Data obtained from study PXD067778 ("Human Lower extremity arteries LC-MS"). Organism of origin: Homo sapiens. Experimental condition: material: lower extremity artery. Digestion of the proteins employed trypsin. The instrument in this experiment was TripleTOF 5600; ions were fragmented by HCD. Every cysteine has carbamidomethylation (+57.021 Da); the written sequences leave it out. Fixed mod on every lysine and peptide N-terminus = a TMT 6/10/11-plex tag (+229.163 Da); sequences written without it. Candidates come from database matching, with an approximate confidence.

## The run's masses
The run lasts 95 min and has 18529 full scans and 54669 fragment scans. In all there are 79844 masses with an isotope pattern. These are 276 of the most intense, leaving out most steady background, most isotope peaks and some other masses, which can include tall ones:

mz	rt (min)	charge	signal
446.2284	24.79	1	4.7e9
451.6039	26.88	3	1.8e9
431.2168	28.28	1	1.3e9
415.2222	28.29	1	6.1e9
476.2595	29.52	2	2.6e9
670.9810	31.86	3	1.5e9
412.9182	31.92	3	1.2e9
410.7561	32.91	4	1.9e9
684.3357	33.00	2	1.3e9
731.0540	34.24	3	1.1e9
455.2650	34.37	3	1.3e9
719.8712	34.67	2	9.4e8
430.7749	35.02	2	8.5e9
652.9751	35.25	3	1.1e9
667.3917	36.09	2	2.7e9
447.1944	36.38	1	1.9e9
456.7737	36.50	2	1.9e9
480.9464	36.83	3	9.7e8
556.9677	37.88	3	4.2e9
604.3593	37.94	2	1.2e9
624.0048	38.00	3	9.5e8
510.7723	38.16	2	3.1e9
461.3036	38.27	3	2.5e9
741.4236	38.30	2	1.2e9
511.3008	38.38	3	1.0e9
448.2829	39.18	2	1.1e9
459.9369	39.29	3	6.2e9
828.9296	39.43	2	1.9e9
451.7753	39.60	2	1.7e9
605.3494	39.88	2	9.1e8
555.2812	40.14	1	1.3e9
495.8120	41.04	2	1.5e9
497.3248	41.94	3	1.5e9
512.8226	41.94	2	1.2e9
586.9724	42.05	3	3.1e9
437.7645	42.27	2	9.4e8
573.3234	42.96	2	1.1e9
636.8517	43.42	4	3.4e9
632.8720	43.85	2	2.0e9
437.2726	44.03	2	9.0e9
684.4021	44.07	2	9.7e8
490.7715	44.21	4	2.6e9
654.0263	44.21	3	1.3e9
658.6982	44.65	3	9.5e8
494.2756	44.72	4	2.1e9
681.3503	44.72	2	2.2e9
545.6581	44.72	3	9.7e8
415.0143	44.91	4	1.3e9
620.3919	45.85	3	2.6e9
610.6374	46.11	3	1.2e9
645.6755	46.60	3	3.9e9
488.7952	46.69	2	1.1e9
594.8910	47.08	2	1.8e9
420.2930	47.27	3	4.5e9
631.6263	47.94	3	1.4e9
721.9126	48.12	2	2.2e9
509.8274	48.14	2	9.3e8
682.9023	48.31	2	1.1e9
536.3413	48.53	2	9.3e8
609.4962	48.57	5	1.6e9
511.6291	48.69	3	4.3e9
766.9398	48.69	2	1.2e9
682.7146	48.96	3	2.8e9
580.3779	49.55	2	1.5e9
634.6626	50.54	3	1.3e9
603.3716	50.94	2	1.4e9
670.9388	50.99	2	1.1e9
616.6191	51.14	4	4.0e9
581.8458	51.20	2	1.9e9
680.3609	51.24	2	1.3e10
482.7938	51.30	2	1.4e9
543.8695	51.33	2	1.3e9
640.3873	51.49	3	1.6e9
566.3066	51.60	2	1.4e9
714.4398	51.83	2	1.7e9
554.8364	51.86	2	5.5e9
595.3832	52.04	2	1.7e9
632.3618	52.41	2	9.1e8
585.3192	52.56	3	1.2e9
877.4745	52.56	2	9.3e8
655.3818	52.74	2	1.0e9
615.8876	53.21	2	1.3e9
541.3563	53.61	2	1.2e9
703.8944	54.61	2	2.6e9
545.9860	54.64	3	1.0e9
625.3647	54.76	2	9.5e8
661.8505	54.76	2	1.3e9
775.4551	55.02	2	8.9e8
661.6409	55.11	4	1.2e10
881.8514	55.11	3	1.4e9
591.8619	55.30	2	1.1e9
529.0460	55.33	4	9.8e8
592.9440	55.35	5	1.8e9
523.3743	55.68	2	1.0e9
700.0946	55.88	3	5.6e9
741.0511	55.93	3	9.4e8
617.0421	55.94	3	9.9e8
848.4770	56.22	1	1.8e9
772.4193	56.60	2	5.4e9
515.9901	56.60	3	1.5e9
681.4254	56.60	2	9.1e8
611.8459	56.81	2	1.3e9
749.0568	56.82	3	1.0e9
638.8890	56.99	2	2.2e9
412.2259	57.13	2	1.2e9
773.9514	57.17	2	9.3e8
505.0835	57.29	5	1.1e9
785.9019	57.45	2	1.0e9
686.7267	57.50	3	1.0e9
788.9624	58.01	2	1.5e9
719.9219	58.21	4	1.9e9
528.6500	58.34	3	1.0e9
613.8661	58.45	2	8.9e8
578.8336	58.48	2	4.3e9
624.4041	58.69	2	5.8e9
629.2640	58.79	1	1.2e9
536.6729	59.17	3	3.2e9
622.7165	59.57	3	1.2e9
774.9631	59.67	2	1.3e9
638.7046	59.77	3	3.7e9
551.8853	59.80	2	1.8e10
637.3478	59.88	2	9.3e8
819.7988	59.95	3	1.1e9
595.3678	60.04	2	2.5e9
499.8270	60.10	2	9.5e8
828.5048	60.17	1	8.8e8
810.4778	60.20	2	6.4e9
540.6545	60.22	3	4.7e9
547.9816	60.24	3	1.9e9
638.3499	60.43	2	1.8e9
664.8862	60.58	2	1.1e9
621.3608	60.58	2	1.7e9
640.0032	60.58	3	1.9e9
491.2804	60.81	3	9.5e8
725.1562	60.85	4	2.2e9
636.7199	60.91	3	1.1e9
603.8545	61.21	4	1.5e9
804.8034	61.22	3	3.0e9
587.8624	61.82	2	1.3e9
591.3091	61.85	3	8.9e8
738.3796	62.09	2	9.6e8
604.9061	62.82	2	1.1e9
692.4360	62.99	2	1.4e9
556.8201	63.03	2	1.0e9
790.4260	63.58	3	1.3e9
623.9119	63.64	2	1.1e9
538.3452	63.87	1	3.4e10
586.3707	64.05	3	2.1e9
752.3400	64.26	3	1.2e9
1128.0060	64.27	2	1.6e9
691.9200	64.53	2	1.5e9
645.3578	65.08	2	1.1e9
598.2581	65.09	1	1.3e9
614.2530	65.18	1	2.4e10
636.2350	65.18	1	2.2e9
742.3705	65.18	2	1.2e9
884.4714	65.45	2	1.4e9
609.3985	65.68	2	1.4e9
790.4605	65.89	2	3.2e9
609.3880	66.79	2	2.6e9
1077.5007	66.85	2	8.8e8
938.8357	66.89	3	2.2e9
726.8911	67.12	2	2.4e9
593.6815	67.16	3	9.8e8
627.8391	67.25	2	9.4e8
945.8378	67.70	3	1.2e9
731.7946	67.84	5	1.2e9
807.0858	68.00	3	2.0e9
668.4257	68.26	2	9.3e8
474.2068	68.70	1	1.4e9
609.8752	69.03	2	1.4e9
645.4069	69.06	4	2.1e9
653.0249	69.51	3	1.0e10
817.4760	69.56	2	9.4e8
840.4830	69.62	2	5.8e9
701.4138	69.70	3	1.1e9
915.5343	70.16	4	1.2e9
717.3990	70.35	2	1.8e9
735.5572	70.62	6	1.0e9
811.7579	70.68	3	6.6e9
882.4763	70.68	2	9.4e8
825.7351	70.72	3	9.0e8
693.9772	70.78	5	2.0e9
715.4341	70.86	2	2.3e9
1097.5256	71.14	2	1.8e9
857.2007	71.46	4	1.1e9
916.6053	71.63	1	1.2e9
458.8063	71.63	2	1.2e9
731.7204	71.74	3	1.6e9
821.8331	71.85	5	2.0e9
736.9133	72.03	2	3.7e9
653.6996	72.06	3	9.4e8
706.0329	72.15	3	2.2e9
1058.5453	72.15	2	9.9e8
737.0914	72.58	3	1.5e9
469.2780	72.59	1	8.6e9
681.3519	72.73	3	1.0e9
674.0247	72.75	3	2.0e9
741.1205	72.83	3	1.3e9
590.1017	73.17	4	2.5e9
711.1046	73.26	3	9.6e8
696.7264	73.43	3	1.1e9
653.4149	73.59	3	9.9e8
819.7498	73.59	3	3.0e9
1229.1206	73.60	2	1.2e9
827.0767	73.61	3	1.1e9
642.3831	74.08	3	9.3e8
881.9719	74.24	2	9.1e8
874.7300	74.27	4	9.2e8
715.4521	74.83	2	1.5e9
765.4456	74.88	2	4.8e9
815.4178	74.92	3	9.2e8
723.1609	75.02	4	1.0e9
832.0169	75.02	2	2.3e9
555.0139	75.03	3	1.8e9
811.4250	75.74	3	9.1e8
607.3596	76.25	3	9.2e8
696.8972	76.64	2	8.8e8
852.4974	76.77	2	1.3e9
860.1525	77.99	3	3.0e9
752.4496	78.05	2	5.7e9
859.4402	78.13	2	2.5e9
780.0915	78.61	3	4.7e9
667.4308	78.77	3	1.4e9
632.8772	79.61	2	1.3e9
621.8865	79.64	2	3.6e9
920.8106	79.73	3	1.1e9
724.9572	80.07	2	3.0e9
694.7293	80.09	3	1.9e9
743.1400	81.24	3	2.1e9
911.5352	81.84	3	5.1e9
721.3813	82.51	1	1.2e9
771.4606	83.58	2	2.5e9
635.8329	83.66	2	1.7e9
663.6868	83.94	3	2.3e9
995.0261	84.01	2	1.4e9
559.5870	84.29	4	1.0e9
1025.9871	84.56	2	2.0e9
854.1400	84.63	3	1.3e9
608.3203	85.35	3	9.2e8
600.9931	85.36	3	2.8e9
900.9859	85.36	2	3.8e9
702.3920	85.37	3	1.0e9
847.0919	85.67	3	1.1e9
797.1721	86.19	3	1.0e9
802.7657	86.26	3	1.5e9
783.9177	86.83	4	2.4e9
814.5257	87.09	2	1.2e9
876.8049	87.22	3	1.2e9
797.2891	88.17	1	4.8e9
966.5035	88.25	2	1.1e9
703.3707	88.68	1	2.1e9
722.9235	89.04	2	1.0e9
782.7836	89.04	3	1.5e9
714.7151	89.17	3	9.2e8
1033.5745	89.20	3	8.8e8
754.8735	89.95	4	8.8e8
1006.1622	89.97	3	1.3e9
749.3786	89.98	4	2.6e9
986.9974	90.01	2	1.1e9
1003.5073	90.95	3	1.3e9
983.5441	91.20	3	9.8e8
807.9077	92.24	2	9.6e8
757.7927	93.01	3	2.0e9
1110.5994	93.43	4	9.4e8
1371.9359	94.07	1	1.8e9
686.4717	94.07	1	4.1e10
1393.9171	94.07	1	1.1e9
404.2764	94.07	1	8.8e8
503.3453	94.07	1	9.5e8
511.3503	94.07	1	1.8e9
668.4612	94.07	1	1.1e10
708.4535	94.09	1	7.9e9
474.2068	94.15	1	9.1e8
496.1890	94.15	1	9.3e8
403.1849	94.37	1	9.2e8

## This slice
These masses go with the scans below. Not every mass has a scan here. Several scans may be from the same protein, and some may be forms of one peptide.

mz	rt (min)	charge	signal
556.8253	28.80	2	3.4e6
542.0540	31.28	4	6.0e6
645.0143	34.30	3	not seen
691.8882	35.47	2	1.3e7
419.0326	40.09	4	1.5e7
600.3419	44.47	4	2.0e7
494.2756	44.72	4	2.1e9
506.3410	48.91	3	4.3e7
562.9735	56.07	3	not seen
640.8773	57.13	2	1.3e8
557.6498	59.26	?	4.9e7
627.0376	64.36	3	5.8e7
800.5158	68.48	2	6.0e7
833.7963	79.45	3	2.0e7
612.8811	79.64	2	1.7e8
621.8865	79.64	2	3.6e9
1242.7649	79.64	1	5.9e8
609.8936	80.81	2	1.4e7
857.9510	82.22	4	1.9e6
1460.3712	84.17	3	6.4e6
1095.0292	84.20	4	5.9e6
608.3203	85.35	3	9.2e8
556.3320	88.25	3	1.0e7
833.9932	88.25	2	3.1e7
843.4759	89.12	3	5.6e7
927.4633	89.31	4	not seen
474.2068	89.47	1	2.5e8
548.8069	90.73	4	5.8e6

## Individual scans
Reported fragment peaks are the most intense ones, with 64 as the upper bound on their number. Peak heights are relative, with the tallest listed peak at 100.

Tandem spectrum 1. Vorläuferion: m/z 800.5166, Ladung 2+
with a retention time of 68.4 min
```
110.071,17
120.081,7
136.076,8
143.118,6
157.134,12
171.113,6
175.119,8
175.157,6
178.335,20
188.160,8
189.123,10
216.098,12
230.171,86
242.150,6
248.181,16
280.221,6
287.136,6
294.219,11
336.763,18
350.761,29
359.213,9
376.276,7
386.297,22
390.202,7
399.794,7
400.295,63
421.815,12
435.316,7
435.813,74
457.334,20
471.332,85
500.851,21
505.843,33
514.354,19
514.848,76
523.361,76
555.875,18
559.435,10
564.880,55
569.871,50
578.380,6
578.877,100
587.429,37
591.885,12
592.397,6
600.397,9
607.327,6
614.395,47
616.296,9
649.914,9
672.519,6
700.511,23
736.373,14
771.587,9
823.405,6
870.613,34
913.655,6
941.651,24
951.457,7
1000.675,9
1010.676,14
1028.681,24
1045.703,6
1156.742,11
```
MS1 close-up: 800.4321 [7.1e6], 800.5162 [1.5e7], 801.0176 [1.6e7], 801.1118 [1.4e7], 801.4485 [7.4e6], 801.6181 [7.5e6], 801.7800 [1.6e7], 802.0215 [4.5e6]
What it could be:
1) KLVAASQAALGL (high)
Source protein: Albumin (ALB, P02768)
Annotated peaks: 171.113 -> y2-H2O, 189.123 -> y2, 230.171 -> whole tag, 242.150 -> internal VAA, 287.136 -> internal ASQ, 505.843 -> b6-H2O++, 514.848 -> b6++, 559.435 -> a1, 569.871 -> b7-H2O++, 578.877 -> b7++, 587.429 -> b1, 614.395 -> b8++, 649.914 -> b9++, 672.519 -> a2, 700.511 -> b2, 771.587 -> a3, 870.613 -> b4, 913.655 -> a5, 941.651 -> b5, 1010.676 -> b6-H2O, 1028.681 -> b6, 1156.742 -> b7

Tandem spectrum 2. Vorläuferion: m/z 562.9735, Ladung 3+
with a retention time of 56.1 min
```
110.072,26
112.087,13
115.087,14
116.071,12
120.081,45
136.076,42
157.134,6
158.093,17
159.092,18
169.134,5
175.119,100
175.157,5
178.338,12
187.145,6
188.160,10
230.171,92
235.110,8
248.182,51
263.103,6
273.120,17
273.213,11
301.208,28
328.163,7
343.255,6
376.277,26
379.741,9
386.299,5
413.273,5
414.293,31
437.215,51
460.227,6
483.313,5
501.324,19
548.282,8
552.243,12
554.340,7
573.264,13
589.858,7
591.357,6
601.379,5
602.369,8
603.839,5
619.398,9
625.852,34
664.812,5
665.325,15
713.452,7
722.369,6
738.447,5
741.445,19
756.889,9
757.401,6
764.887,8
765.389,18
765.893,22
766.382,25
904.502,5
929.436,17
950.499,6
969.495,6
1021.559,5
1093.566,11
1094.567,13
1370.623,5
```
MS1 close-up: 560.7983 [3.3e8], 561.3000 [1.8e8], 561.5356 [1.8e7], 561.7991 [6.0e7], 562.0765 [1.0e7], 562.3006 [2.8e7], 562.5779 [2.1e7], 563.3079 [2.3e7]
What it could be:
1) AISTRYTLDFDR (high)
Source protein: Aggrecan core protein (ACAN, P16112)
Annotated peaks: 112.087 -> immonium R-NH3, 120.081 -> immonium F, 136.076 -> immonium Y, 158.093 -> y1-NH3, 175.119 -> y1, 230.171 -> whole tag, 235.110 -> internal DF-CO, 263.103 -> internal DF, 273.120 -> y2-NH3, 273.213 -> a1, 301.208 -> b1, 379.741 -> b5++, 386.299 -> a2, 414.293 -> b2, 437.215 -> y3, 483.313 -> b3-H2O, 501.324 -> b3, 552.243 -> y4, 602.369 -> b4, 625.852 -> b9++, 665.325 -> y5, 741.445 -> b5-NH3, 766.382 -> y6, 929.436 -> y7

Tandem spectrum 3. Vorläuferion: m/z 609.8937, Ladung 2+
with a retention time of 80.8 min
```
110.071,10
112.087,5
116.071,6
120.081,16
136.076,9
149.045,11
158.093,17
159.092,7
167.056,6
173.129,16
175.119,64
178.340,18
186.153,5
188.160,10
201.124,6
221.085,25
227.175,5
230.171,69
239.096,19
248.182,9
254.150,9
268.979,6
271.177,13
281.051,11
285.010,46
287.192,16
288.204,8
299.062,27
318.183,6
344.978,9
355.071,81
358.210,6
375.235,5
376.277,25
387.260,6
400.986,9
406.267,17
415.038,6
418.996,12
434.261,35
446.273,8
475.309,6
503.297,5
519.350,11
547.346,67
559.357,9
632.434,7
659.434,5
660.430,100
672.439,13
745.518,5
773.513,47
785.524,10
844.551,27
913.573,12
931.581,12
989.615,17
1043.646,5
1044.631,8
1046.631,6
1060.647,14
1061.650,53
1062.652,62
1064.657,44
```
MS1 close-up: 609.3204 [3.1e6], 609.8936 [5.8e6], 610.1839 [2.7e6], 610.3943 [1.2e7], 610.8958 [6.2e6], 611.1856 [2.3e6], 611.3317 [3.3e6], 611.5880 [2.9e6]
What it could be:
1) GFLLLASLR (high)
Source protein: Thrombospondin-1 (THBS1, P07996)
Annotated peaks: 112.087 -> immonium R-NH3, 120.081 -> immonium F, 158.093 -> y1-NH3, 173.129 -> internal SL-CO, 175.119 -> y1, 201.124 -> internal SL, 227.175 -> internal LL, 230.171 -> whole tag, 271.177 -> y2-NH3, 287.192 -> b1, 288.204 -> y2, 358.210 -> y3-NH3, 375.235 -> y3, 406.267 -> a2, 434.261 -> b2, 446.273 -> y4, 519.350 -> a3, 547.346 -> b3, 559.357 -> y5, 632.434 -> a4, 660.430 -> b4, 672.439 -> y6, 745.518 -> a5, 773.513 -> b5, 785.524 -> y7, 844.551 -> b6, 913.573 -> b7-H2O, 931.581 -> b7

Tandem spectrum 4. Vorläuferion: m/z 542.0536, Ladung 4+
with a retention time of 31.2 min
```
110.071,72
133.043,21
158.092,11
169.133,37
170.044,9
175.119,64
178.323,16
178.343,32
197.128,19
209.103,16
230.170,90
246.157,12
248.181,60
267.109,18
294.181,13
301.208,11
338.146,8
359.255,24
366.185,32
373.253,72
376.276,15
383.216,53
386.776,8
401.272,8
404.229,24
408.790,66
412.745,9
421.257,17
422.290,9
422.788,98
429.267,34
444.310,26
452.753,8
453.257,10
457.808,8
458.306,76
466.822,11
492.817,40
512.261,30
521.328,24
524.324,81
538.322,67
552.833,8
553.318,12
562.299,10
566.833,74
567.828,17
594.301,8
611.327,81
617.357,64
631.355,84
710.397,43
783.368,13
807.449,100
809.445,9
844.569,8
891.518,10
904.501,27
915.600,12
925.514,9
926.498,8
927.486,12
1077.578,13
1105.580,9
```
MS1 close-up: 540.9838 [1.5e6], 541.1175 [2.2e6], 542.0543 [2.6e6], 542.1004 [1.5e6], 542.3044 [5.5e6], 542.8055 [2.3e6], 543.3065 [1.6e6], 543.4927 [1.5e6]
What it could be:
1) KGTVACGEPPVVEHAR (high)
Source protein: Aggrecan core protein (ACAN, P16112)
Annotated peaks: 110.071 -> immonium H, 133.043 -> immonium C(cam), 158.092 -> y1-NH3, 169.133 -> internal PV-CO, 175.119 -> y1, 197.128 -> internal PV, 209.103 -> internal HA, 230.170 -> whole tag, 246.157 -> y2, 267.109 -> internal EH, 294.181 -> internal PPV, 338.146 -> internal EHA, 366.185 -> y3-NH3, 373.253 -> b3++, 383.216 -> y3, 404.229 -> y7++, 422.788 -> b4++, 452.753 -> y8++, 458.306 -> b5++, 512.261 -> y4, 538.322 -> b6++, 562.299 -> internal PVVEH, 566.833 -> b7++, 594.301 -> y5-NH3, 611.327 -> y5, 631.355 -> b8++, 710.397 -> y6, 807.449 -> y7, 844.569 -> b4, 904.501 -> y8, 915.600 -> b5

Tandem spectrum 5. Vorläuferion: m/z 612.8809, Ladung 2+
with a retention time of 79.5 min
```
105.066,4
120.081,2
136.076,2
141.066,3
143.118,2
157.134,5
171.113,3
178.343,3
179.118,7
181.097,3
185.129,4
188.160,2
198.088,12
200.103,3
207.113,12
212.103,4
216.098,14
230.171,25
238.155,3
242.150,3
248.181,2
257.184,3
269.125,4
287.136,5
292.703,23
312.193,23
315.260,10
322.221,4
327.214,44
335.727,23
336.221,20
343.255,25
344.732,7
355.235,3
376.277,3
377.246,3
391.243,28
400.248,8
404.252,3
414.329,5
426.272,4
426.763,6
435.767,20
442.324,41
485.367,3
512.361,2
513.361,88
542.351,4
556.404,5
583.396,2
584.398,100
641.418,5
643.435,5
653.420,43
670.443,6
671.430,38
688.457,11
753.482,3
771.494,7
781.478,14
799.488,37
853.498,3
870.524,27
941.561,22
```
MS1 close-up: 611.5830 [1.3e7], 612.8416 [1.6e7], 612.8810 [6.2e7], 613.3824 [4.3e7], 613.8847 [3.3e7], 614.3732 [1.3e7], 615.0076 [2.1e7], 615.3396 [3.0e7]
What it could be: unassigned

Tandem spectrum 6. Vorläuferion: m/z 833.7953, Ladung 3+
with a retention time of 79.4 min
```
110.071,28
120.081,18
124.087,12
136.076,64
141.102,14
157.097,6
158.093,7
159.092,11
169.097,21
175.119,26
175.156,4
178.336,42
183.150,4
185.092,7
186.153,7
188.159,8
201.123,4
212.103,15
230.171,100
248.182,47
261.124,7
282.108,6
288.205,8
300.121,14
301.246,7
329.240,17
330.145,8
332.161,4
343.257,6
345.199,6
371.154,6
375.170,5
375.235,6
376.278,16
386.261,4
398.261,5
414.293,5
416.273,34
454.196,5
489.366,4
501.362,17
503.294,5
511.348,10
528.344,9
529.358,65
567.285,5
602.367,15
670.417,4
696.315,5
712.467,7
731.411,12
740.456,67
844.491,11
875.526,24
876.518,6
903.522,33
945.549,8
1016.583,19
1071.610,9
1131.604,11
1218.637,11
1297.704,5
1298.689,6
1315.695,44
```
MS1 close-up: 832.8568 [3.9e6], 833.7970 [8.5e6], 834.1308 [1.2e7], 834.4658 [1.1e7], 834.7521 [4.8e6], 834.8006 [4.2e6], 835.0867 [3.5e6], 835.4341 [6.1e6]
What it could be:
1) VSLPNYPAIPSDATLEVQSLR (high)
Source protein: Aggrecan core protein (ACAN, P16112)
Annotated peaks: 136.076 -> immonium Y, 141.102 -> internal PA-CO, 157.097 -> internal PS-CO, 158.093 -> y1-NH3, 169.097 -> internal PA, 175.119 -> y1, 185.092 -> internal PS, 201.123 -> internal SL, 212.103 -> internal PN, 230.171 -> whole tag, 261.124 -> internal YP, 282.108 -> internal PSD-H2O, 288.205 -> y2, 300.121 -> internal PSD, 301.246 -> a1, 329.240 -> b1, 332.161 -> internal YPA, 375.170 -> internal PNY, 375.235 -> y3, 398.261 -> b2-H2O, 416.273 -> b2, 501.362 -> a3, 503.294 -> y4, 511.348 -> b3-H2O, 529.358 -> b3, 602.367 -> y5, 731.411 -> y6, 740.456 -> b5, 844.491 -> y7, 875.526 -> a6, 903.522 -> b6, 945.549 -> y8, 1016.583 -> y9, 1071.610 -> b8, 1131.604 -> y10, 1218.637 -> y11, 1315.695 -> y12

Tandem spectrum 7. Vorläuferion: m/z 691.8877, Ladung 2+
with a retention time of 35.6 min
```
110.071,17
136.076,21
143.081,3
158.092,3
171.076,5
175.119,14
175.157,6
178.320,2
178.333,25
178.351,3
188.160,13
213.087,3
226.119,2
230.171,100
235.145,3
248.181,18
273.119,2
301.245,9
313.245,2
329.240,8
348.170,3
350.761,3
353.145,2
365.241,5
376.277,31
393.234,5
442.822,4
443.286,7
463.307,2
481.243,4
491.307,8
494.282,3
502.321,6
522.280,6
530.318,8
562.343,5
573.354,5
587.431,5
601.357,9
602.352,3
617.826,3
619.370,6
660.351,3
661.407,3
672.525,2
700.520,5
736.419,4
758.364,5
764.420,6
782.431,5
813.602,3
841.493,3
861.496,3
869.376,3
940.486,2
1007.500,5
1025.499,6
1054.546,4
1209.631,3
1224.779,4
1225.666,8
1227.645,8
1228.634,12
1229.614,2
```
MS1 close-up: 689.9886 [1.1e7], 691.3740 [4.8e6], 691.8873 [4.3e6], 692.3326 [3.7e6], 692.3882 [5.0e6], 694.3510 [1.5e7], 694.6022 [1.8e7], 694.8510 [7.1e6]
What it could be:
1) VNSAYQDK (high)
Source protein: Aggrecan core protein (ACAN, P16112)
Annotated peaks: 136.076 -> immonium Y, 230.171 -> whole tag, 273.119 -> internal NSA, 301.245 -> a1, 329.240 -> b1, 376.277 -> y1, 443.286 -> b2, 491.307 -> y2, 502.321 -> a3, 530.318 -> b3, 601.357 -> b4, 619.370 -> y3, 764.420 -> b5, 782.431 -> y4, 1007.500 -> b7, 1054.546 -> y7

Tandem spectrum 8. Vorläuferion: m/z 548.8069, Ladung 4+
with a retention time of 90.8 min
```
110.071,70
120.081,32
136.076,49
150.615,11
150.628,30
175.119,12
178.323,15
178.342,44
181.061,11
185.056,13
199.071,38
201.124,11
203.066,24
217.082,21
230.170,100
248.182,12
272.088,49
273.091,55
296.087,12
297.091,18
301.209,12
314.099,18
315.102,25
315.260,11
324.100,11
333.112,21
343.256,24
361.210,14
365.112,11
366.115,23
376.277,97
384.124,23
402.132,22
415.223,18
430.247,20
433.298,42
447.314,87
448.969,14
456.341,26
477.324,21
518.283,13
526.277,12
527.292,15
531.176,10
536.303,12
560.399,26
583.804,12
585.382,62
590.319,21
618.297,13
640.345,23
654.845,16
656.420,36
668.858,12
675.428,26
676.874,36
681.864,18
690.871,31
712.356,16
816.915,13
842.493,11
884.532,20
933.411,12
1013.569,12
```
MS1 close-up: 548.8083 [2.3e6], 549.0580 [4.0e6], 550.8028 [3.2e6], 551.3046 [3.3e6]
What it could be: no reliable match

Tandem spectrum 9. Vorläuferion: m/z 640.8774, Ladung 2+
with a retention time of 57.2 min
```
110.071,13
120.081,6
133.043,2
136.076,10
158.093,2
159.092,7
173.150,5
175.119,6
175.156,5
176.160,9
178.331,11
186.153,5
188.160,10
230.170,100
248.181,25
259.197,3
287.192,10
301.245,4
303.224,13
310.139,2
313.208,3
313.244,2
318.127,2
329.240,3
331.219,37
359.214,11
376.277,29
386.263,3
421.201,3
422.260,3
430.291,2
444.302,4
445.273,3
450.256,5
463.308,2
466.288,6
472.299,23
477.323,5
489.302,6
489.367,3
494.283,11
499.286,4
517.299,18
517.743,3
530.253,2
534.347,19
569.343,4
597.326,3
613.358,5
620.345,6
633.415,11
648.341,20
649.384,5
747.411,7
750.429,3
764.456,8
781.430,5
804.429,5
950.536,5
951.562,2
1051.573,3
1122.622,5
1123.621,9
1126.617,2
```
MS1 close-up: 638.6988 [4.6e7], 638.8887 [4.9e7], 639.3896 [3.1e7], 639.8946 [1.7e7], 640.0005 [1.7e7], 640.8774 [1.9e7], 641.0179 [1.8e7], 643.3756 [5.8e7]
What it could be:
1) TWMVGTK (high)
Source protein: EH domain-containing protein 2 (EHD2, Q9NZN4)
Annotated peaks: 159.092 -> immonium W, 230.170 -> whole tag, 303.224 -> a1, 331.219 -> b1, 376.277 -> y1, 477.323 -> y2, 489.302 -> a2, 499.286 -> b2-H2O, 517.299 -> b2, 534.347 -> y3, 620.345 -> a3, 633.415 -> y4, 648.341 -> b3, 747.411 -> b4, 764.456 -> y5, 804.429 -> b5, 950.536 -> y6

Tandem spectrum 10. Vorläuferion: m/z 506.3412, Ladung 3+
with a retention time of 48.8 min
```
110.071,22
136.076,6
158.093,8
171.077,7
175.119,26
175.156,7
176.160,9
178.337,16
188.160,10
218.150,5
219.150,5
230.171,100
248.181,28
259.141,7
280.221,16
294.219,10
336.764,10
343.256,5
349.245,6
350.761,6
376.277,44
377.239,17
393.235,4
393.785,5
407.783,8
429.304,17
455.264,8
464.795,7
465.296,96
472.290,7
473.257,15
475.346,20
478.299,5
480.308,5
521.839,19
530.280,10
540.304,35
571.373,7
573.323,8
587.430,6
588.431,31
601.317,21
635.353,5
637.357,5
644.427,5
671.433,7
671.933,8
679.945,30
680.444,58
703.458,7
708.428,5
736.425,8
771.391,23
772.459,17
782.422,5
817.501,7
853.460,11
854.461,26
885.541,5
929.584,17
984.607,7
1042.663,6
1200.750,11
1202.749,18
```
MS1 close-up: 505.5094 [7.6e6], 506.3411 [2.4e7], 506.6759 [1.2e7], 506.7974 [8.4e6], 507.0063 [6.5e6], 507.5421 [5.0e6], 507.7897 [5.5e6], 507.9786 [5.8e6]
What it could be:
1) KLNDLVK (high)
Source protein: EH domain-containing protein 2 (EHD2, Q9NZN4)
Annotated peaks: 230.171 -> whole tag, 294.219 -> b1++, 350.761 -> b2++, 376.277 -> y1, 407.783 -> b3++, 465.296 -> b4++, 475.346 -> y2, 521.839 -> b5++, 571.373 -> b6++, 587.430 -> b1, 588.431 -> y3, 703.458 -> y4, 817.501 -> y5, 929.584 -> b4, 1042.663 -> b5

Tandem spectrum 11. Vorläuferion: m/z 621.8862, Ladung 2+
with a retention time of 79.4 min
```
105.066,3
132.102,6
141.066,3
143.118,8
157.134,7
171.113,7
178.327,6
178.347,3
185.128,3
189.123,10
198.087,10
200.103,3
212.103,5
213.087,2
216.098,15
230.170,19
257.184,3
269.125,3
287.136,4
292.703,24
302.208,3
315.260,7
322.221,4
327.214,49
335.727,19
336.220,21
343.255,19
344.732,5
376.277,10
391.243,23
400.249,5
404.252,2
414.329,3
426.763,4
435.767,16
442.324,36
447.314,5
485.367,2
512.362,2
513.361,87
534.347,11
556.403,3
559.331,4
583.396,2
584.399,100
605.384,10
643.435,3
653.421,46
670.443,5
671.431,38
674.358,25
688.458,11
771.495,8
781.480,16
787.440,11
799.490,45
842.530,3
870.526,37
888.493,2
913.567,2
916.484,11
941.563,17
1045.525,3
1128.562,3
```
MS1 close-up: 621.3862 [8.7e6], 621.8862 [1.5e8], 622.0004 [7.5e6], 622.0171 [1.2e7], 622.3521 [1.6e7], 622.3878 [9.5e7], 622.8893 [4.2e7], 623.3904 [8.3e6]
Compared with scan 1, the neutral mass is about 357.26 Da lighter. Recurring here: that scan's y2. Moved by the same mass: scan 1's b2 to 343.255 (b1 here), b4 to 513.361 (b3 here), b5 to 584.399 (b4 here), b6 to 671.431 (b5 here), b7 to 799.490 (b6 here).
What it could be:
1) LVAASQAALGL (high)
Source protein: Albumin (ALB, P02768)
Annotated peaks: 132.102 -> y1, 157.134 -> internal AL-CO, 171.113 -> y2-H2O, 185.128 -> internal AL, 189.123 -> y2, 198.087 -> internal SQ-H2O, 200.103 -> internal QA, 216.098 -> internal SQ, 230.170 -> whole tag, 269.125 -> internal ASQ-H2O, 287.136 -> internal ASQ, 302.208 -> y3, 315.260 -> a1, 343.255 -> b1, 414.329 -> a2, 442.324 -> b2, 485.367 -> a3, 513.361 -> b3, 556.403 -> a4, 584.399 -> b4, 643.435 -> a5, 653.421 -> b5-H2O, 671.431 -> b5, 771.495 -> a6, 781.480 -> b6-H2O, 799.490 -> b6, 842.530 -> a7, 870.526 -> b7, 913.567 -> a8, 941.563 -> b8

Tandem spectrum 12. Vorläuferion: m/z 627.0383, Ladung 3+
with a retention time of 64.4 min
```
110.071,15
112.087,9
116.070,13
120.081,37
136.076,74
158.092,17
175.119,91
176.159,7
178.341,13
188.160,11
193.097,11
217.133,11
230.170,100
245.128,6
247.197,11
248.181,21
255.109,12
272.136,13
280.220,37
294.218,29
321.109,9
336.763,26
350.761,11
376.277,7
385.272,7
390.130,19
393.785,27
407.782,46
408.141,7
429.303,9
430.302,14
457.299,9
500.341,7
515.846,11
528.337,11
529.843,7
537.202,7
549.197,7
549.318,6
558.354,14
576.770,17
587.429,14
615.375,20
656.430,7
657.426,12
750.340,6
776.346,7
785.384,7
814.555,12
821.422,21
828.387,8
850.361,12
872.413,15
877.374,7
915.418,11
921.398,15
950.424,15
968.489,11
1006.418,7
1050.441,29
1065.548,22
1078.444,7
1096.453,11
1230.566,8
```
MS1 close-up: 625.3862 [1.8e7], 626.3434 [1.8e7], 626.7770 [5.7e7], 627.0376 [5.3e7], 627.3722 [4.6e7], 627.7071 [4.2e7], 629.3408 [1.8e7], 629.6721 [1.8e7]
What it could be:
1) KLNPFGNTFLNR (high)
Source protein: EH domain-containing protein 2 (EHD2, Q9NZN4)
Annotated peaks: 112.087 -> immonium R-NH3, 120.081 -> immonium F, 158.092 -> y1-NH3, 175.119 -> y1, 230.170 -> whole tag, 272.136 -> y2-NH3, 294.218 -> b1++, 350.761 -> b2++, 407.782 -> b3++, 529.843 -> b5++, 549.318 -> y4, 558.354 -> b6++, 587.429 -> b1, 615.375 -> b7++, 814.555 -> b3, 821.422 -> y7, 968.489 -> y8, 1065.548 -> y9

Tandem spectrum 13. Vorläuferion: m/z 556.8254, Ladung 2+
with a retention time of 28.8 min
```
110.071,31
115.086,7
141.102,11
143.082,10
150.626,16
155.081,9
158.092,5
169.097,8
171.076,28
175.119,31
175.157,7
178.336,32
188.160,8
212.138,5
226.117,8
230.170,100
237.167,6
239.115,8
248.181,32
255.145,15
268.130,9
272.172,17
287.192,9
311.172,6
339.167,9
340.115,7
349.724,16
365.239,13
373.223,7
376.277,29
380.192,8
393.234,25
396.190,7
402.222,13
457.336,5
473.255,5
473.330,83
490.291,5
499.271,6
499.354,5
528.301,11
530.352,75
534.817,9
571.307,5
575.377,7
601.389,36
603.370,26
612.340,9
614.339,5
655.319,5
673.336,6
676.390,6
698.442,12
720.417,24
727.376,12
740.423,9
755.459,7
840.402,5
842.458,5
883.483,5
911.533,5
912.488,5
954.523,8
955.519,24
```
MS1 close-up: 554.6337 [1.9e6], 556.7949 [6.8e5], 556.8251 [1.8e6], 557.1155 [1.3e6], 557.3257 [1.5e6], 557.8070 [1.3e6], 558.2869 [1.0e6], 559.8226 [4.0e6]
What it could be:
1) YPIHTPR (high)
Source protein: Aggrecan core protein (ACAN, P16112)
Annotated peaks: 110.071 -> immonium H, 158.092 -> y1-NH3, 175.119 -> y1, 230.170 -> whole tag, 255.145 -> y2-NH3, 272.172 -> y2, 365.239 -> a1, 373.223 -> y3, 393.234 -> b1, 490.291 -> b2, 575.377 -> a3, 603.370 -> b3, 720.417 -> y6, 740.423 -> b4

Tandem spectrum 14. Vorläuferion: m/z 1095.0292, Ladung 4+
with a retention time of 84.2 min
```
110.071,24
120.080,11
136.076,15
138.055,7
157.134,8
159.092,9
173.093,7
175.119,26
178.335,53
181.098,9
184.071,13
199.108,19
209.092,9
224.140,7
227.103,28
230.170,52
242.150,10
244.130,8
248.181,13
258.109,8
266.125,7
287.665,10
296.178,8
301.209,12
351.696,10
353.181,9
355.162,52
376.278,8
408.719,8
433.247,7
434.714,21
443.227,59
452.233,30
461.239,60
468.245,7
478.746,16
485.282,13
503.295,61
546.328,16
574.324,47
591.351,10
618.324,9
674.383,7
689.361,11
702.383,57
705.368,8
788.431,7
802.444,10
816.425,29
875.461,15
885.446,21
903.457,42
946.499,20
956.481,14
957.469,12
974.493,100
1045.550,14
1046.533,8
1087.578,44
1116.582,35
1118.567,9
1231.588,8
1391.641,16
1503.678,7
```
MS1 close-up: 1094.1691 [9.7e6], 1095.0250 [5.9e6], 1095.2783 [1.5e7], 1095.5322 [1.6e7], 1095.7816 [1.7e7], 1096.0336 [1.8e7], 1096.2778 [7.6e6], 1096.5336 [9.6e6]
What it could be:
1) ACLQNSAIIATPEQLQAAYEDGFHQCDAGWLADQTVR (fairly high)
Source protein: Aggrecan core protein (ACAN, P16112)
Annotated peaks: 110.071 -> immonium H, 120.080 -> immonium F, 136.076 -> immonium Y, 159.092 -> immonium W, 173.093 -> internal AT, 175.119 -> y1, 181.098 -> internal TP-H2O, 199.108 -> internal TP, 209.092 -> internal PE-H2O, 227.103 -> internal PE, 230.170 -> whole tag, 242.150 -> internal LQ, 258.109 -> internal EQ, 266.125 -> internal HQ, 301.209 -> b1, 355.162 -> internal PEQ, 433.247 -> a2, 443.227 -> b2-H2O, 461.239 -> b2, 468.245 -> internal PEQL, 485.282 -> y4-H2O, 503.295 -> y4, 546.328 -> a3, 574.324 -> b3, 618.324 -> y5, 674.383 -> a4, 689.361 -> y6, 702.383 -> b4, 788.431 -> a5, 802.444 -> y7, 816.425 -> b5, 875.461 -> a6, 885.446 -> b6-H2O, 903.457 -> b6, 946.499 -> a7, 956.481 -> b7-H2O, 957.469 -> b7-NH3, 974.493 -> b7, 1045.550 -> y9, 1087.578 -> b8, 1116.582 -> y10, 1391.641 -> y12

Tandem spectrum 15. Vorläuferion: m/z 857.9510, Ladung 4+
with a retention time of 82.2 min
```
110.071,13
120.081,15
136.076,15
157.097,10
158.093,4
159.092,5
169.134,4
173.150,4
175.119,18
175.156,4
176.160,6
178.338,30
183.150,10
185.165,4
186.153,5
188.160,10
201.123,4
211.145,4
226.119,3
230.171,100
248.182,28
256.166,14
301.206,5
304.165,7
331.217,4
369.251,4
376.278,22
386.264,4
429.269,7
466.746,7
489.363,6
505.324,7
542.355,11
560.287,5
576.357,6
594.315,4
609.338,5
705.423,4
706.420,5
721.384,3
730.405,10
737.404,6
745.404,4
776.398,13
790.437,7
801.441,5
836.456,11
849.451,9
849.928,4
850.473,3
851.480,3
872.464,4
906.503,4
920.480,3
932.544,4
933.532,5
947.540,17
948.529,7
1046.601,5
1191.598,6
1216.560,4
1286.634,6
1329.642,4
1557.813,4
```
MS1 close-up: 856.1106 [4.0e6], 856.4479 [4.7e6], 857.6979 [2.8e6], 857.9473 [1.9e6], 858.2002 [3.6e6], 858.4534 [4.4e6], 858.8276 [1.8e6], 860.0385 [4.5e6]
What it could be:
1) AQLYIDCEKMENAELDVPIQSVFTR picked at isotope +1 (high)
Source protein: Thrombospondin-1 (THBS1, P07996)
Annotated peaks: 120.081 -> immonium F, 136.076 -> immonium Y, 158.093 -> y1-NH3, 175.119 -> y1, 230.171 -> whole tag, 301.206 -> b1, 429.269 -> b2, 542.355 -> b3, 609.338 -> y5, 705.423 -> b4, 706.420 -> b4 M+1, 737.404 -> y6, 790.437 -> b9++, 850.473 -> y7, 851.480 -> y7 M+1, 920.480 -> b11++, 933.532 -> b6, 947.540 -> y8, 1046.601 -> y9, 1191.598 -> b16++

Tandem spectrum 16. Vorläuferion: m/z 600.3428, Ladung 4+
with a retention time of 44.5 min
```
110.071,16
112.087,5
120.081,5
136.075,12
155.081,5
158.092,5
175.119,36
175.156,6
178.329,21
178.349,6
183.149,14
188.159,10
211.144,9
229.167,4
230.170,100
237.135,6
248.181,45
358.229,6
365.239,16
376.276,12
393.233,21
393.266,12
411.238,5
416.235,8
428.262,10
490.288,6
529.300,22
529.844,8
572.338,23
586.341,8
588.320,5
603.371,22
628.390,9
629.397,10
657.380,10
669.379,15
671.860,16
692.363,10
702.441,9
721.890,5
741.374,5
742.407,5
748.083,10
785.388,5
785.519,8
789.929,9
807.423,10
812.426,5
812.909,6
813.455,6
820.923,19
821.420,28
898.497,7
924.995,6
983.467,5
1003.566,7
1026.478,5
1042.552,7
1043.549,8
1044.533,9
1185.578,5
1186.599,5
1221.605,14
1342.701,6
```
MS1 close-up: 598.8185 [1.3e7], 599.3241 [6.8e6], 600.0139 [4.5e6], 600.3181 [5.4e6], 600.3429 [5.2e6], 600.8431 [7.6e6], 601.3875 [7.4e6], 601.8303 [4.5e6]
What it could be:
1) YPIVTPRPACGGDKPGVR (fairly high)
Source protein: Aggrecan core protein (ACAN, P16112)
Annotated peaks: 112.087 -> immonium R-NH3, 136.075 -> immonium Y, 158.092 -> y1-NH3, 175.119 -> y1, 230.170 -> whole tag, 365.239 -> a1, 393.233 -> b1, 393.266 -> y5++, 411.238 -> y4-NH3, 428.262 -> y4, 490.288 -> b2, 603.371 -> b3, 669.379 -> y17+++, 671.860 -> y11++, 702.441 -> b4, 785.519 -> y5, 789.929 -> y13-NH3++, 807.423 -> b13++, 898.497 -> y15++, 1003.566 -> y17++, 1342.701 -> y11

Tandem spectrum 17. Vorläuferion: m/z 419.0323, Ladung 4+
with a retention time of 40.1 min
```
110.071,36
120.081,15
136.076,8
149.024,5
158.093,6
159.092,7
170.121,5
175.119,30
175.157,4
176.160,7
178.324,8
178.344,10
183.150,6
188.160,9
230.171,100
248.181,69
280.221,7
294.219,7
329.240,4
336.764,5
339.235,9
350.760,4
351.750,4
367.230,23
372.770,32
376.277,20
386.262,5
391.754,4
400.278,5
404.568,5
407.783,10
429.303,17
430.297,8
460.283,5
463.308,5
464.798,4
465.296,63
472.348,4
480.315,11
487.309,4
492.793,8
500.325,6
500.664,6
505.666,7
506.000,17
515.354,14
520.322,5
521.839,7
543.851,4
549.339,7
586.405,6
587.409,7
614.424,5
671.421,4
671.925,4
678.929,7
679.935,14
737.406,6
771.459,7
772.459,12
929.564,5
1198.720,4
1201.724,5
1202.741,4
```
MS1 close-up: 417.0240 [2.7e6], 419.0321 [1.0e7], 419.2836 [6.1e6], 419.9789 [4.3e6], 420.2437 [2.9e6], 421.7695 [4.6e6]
Compared with scan 10, the neutral mass is about 156.10 Da heavier. Shared peaks include that scan's b1++, b2++, b3++, b4++ and b5++.
What it could be:
1) KLNDLVKR (high)
Source protein: EH domain-containing protein 2 (EHD2, Q9NZN4)
Annotated peaks: 158.093 -> y1-NH3, 175.119 -> y1, 230.171 -> whole tag, 294.219 -> b1++, 350.760 -> b2++, 372.770 -> y4++, 407.783 -> b3++, 465.296 -> b4++, 487.309 -> y6++, 515.354 -> y2-NH3, 521.839 -> b5++, 543.851 -> y7++, 614.424 -> y3-NH3

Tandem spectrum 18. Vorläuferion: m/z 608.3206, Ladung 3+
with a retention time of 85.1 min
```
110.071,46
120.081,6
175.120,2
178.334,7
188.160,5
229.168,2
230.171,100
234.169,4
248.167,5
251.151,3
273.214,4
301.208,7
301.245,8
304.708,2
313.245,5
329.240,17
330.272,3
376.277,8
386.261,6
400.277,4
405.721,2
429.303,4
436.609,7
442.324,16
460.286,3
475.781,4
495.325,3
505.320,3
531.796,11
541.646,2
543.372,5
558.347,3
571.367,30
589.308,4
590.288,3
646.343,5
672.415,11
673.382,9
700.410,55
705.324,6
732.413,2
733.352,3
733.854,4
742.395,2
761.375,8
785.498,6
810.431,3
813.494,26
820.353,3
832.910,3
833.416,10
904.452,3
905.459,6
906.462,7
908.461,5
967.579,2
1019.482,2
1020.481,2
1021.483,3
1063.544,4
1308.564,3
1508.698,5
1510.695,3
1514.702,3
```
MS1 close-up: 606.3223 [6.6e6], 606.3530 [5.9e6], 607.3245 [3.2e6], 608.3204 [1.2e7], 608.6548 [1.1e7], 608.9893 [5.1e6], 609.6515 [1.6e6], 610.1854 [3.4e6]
What it could be:
1) AVMDDFAAFVEK, carrying a sodium ion in place of a proton (+21.982 Da) at an undetermined site (very low)
Source protein: Albumin (ALB, P02768), if the peptide is right
Annotated peaks: 120.081 -> immonium F, 230.171 -> whole tag, 273.214 -> a1, 301.208 -> b1, 376.277 -> y1, 400.277 -> b2, 531.796 -> y7++, 589.308 -> y8++, 646.343 -> b4, 761.375 -> b5

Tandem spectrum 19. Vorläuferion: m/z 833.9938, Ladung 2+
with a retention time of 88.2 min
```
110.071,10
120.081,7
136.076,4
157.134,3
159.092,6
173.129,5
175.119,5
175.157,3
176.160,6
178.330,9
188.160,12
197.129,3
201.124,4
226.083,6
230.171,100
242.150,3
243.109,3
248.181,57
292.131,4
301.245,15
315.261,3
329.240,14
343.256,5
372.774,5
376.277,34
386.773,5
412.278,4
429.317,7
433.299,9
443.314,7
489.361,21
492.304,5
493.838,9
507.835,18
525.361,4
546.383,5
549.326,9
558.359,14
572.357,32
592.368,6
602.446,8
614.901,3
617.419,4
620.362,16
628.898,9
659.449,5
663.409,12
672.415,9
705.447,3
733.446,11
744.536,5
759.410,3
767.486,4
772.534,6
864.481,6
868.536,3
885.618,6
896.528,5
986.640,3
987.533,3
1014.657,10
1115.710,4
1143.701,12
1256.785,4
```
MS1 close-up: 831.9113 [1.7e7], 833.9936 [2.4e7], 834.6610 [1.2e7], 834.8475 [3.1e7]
What it could be:
1) VYGALMWALGK (high)
Source protein: EH domain-containing protein 2 (EHD2, Q9NZN4)
Annotated peaks: 136.076 -> immonium Y, 159.092 -> immonium W, 230.171 -> whole tag, 242.150 -> internal GAL, 292.131 -> internal YGA, 301.245 -> a1, 329.240 -> b1, 376.277 -> y1, 433.299 -> y2, 492.304 -> b2, 546.383 -> y3, 549.326 -> b3, 592.368 -> a4, 617.419 -> y4, 620.362 -> b4, 705.447 -> a5, 733.446 -> b5, 864.481 -> b6

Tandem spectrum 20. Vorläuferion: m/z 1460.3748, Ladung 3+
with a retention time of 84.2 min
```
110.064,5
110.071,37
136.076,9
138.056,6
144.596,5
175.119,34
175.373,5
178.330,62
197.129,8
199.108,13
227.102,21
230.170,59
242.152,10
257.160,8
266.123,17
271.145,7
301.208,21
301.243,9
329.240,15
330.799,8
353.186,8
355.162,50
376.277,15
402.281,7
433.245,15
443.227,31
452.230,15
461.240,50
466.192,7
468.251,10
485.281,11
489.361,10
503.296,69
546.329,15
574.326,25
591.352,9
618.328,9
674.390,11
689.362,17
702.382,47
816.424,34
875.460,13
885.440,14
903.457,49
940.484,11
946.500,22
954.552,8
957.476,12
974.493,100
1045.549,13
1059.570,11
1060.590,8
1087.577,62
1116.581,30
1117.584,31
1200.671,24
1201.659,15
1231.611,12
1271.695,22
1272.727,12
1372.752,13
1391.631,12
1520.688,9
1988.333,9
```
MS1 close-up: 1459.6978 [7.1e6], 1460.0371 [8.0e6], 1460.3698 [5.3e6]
What it could be:
1) ACLQNSAIIATPEQLQAAYEDGFHQCDAGWLADQTVR picked at isotope +2 (fairly high)
2) ACLQNSAIIATPEQLQAAYEDGFHQ(deam)CDAGWLADQTVR picked at isotope +1 (very low)
Deamidation and a 13C precursor both add about 1 Da.
Source protein: Aggrecan core protein (ACAN, P16112)
Annotated peaks (top candidate): 110.071 -> immonium H, 136.076 -> immonium Y, 175.119 -> y1, 199.108 -> internal TP, 227.102 -> internal PE, 230.170 -> whole tag, 242.152 -> internal LQ, 257.160 -> y2-NH3, 266.123 -> internal HQ, 301.208 -> b1, 355.162 -> internal PEQ, 433.245 -> a2, 443.227 -> b2-H2O, 461.240 -> b2, 485.281 -> y4-H2O, 503.296 -> y4, 546.329 -> a3, 574.326 -> b3, 618.328 -> y5, 674.390 -> a4, 689.362 -> y6, 702.382 -> b4, 816.424 -> b5, 875.460 -> a6, 885.440 -> b6-H2O, 903.457 -> b6, 946.500 -> a7, 957.476 -> b7-NH3, 974.493 -> b7, 1045.549 -> y9, 1087.577 -> b8, 1116.581 -> y10, 1117.584 -> y10 M+1, 1200.671 -> b9, 1231.611 -> y11, 1271.695 -> b10, 1372.752 -> b11, 1391.631 -> y12

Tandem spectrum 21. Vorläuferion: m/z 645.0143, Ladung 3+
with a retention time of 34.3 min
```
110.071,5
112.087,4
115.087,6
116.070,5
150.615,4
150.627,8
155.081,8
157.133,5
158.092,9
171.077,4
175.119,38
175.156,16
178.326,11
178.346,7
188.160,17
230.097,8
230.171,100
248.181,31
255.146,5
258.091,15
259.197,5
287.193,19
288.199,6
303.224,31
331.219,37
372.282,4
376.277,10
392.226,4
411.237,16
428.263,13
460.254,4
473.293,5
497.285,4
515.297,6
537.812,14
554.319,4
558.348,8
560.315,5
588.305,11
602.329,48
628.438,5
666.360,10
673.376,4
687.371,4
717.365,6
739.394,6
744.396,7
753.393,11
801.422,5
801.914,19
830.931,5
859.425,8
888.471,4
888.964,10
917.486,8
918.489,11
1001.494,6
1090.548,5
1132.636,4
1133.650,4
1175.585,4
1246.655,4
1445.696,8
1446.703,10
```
What it could be:
1) TPCVGDKDSSPGVR (high)
Source protein: Aggrecan core protein (ACAN, P16112)
Annotated peaks: 112.087 -> immonium R-NH3, 155.081 -> internal PG, 158.092 -> y1-NH3, 175.119 -> y1, 230.097 -> internal PC-CO, 230.171 -> whole tag, 258.091 -> internal PC, 303.224 -> a1, 331.219 -> b1, 411.237 -> y4-NH3, 428.263 -> y4, 473.293 -> internal DK, 497.285 -> y5-H2O, 515.297 -> y5, 537.812 -> y8++, 560.315 -> a3, 588.305 -> b3, 602.329 -> y6, 666.360 -> b8++, 673.376 -> y11++, 687.371 -> b4, 717.365 -> y7, 744.396 -> b5, 753.393 -> b10++, 801.914 -> b11++, 859.425 -> b6, 1246.655 -> y10

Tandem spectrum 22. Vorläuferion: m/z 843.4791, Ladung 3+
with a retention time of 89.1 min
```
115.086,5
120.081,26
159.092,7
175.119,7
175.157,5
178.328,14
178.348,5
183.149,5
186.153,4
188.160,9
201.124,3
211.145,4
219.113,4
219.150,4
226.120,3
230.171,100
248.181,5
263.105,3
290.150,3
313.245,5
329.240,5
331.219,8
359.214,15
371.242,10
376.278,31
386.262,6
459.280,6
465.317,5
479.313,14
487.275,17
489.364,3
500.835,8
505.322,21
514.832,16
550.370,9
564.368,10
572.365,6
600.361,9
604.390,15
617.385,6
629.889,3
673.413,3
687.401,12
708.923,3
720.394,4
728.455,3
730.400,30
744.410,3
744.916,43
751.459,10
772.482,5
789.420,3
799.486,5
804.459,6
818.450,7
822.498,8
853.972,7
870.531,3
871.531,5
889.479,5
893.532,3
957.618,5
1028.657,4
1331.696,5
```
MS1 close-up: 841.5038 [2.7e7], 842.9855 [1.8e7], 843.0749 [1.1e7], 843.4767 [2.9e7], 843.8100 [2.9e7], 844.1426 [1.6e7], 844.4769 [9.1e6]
What it could be:
1) EQLKAVMDDFAAFVEK (high)
Source protein: Albumin (ALB, P02768)
Annotated peaks: 120.081 -> immonium F, 219.113 -> internal FA, 230.171 -> whole tag, 263.105 -> internal DF, 290.150 -> internal FAA, 331.219 -> a1, 359.214 -> b1, 376.278 -> y1, 459.280 -> a2, 479.313 -> b4++, 487.275 -> b2, 505.322 -> y2, 514.832 -> b5++, 564.368 -> b6++, 572.365 -> a3, 600.361 -> b3, 604.390 -> y3, 629.889 -> b7++, 687.401 -> b8++, 744.916 -> b9++, 751.459 -> y4, 818.450 -> b10++, 822.498 -> y5, 853.972 -> b11++, 889.479 -> b12++, 893.532 -> y6, 957.618 -> b4, 1028.657 -> b5

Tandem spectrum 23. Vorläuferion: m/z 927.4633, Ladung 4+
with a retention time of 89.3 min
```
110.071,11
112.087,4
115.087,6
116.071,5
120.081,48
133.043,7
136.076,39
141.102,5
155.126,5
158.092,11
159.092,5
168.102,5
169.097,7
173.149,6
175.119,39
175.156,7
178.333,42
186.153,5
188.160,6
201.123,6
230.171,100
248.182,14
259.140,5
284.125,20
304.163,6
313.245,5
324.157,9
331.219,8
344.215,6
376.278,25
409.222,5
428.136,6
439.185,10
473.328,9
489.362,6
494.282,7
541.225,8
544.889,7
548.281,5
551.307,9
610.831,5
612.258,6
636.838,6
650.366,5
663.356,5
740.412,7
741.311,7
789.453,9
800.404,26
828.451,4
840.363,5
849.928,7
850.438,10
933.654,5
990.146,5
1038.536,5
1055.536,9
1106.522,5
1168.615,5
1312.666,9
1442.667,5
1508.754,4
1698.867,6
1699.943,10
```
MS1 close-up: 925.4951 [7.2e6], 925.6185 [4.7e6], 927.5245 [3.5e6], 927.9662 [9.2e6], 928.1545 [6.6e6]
What it could be:
1) TYGVRPSTETYDVYCFVDRLEGEVFFATR (fairly high)
Source protein: Aggrecan core protein (ACAN, P16112)
Annotated peaks: 112.087 -> immonium R-NH3, 120.081 -> immonium F, 133.043 -> immonium C(cam), 136.076 -> immonium Y, 158.092 -> y1-NH3, 175.119 -> y1, 230.171 -> whole tag, 259.140 -> y2-NH3, 331.219 -> b1, 494.282 -> b2, 551.307 -> b3, 610.831 -> b9++, 650.366 -> b4, 740.412 -> y6, 789.453 -> b5-NH3, 800.404 -> b12++, 849.928 -> b13++, 1055.536 -> y9, 1168.615 -> y10, 1442.667 -> y24-NH3++, 1698.867 -> b13

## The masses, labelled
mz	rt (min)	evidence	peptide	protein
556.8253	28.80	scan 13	YPIHTPR	ACAN
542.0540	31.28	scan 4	KGTVACGEPPVVEHAR	ACAN
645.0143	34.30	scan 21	TPCVGDKDSSPGVR	ACAN
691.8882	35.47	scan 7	VNSAYQDK	ACAN
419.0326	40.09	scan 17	KLNDLVKR	EHD2
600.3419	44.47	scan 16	YPIVTPRPACGGDKPGVR	ACAN
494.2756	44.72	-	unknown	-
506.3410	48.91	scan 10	KLNDLVK	EHD2
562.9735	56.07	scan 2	AISTRYTLDFDR	ACAN
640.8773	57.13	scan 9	TWMVGTK	EHD2
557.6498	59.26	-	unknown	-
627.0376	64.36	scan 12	KLNPFGNTFLNR	EHD2
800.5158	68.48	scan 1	KLVAASQAALGL	ALB
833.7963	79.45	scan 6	VSLPNYPAIPSDATLEVQSLR	ACAN
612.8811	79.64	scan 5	unknown	-
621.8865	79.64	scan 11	LVAASQAALGL	ALB
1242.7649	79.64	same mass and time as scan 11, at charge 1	LVAASQAALGL	ALB
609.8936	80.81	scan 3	GFLLLASLR	THBS1
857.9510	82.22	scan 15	AQLYIDCEKMENAELDVPIQSVFTR picked at isotope +1	THBS1
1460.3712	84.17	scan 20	ACLQNSAIIATPEQLQAAYEDGFHQCDAGWLADQTVR picked at isotope +2	ACAN
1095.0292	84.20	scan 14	ACLQNSAIIATPEQLQAAYEDGFHQCDAGWLADQTVR	ACAN
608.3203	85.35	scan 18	AVMDDFAAFVEK with a sodium ion in place of a proton (+21.982 Da) (unlocalised) (only a guess)	ALB, if the peptide is right
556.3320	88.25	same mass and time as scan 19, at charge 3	VYGALMWALGK	EHD2
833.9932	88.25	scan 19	VYGALMWALGK	EHD2
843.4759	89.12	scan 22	EQLKAVMDDFAAFVEK	ALB
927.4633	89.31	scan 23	TYGVRPSTETYDVYCFVDRLEGEVFFATR	ACAN
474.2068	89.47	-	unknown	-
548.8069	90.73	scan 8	unknown	-

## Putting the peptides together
- Scans 1, 11 and 22: 3 peptides of Albumin (ALB, P02768). These scans cover residues 566-581 and 598-609 of its 609 residues. Scan 18 may belong here too.
- Scans 2, 4, 6, 7, 13, 14, 16, 20, 21 and 23: 9 peptides of Aggrecan core protein (ACAN, P16112). These scans cover residues 96-124, 159-170, 174-217, 543-585, 634-651 and 2442-2457 of its 2530 residues.
- Scans 3 and 15: 2 peptides of Thrombospondin-1 (THBS1, P07996). These scans cover residues 87-95 and 165-189 of its 1170 residues.
- Scans 9, 10, 12, 17 and 19: 5 peptides of EH domain-containing protein 2 (EHD2, Q9NZN4). These scans cover residues 124-135, 232-242, 293-300 and 474-480 of its 543 residues.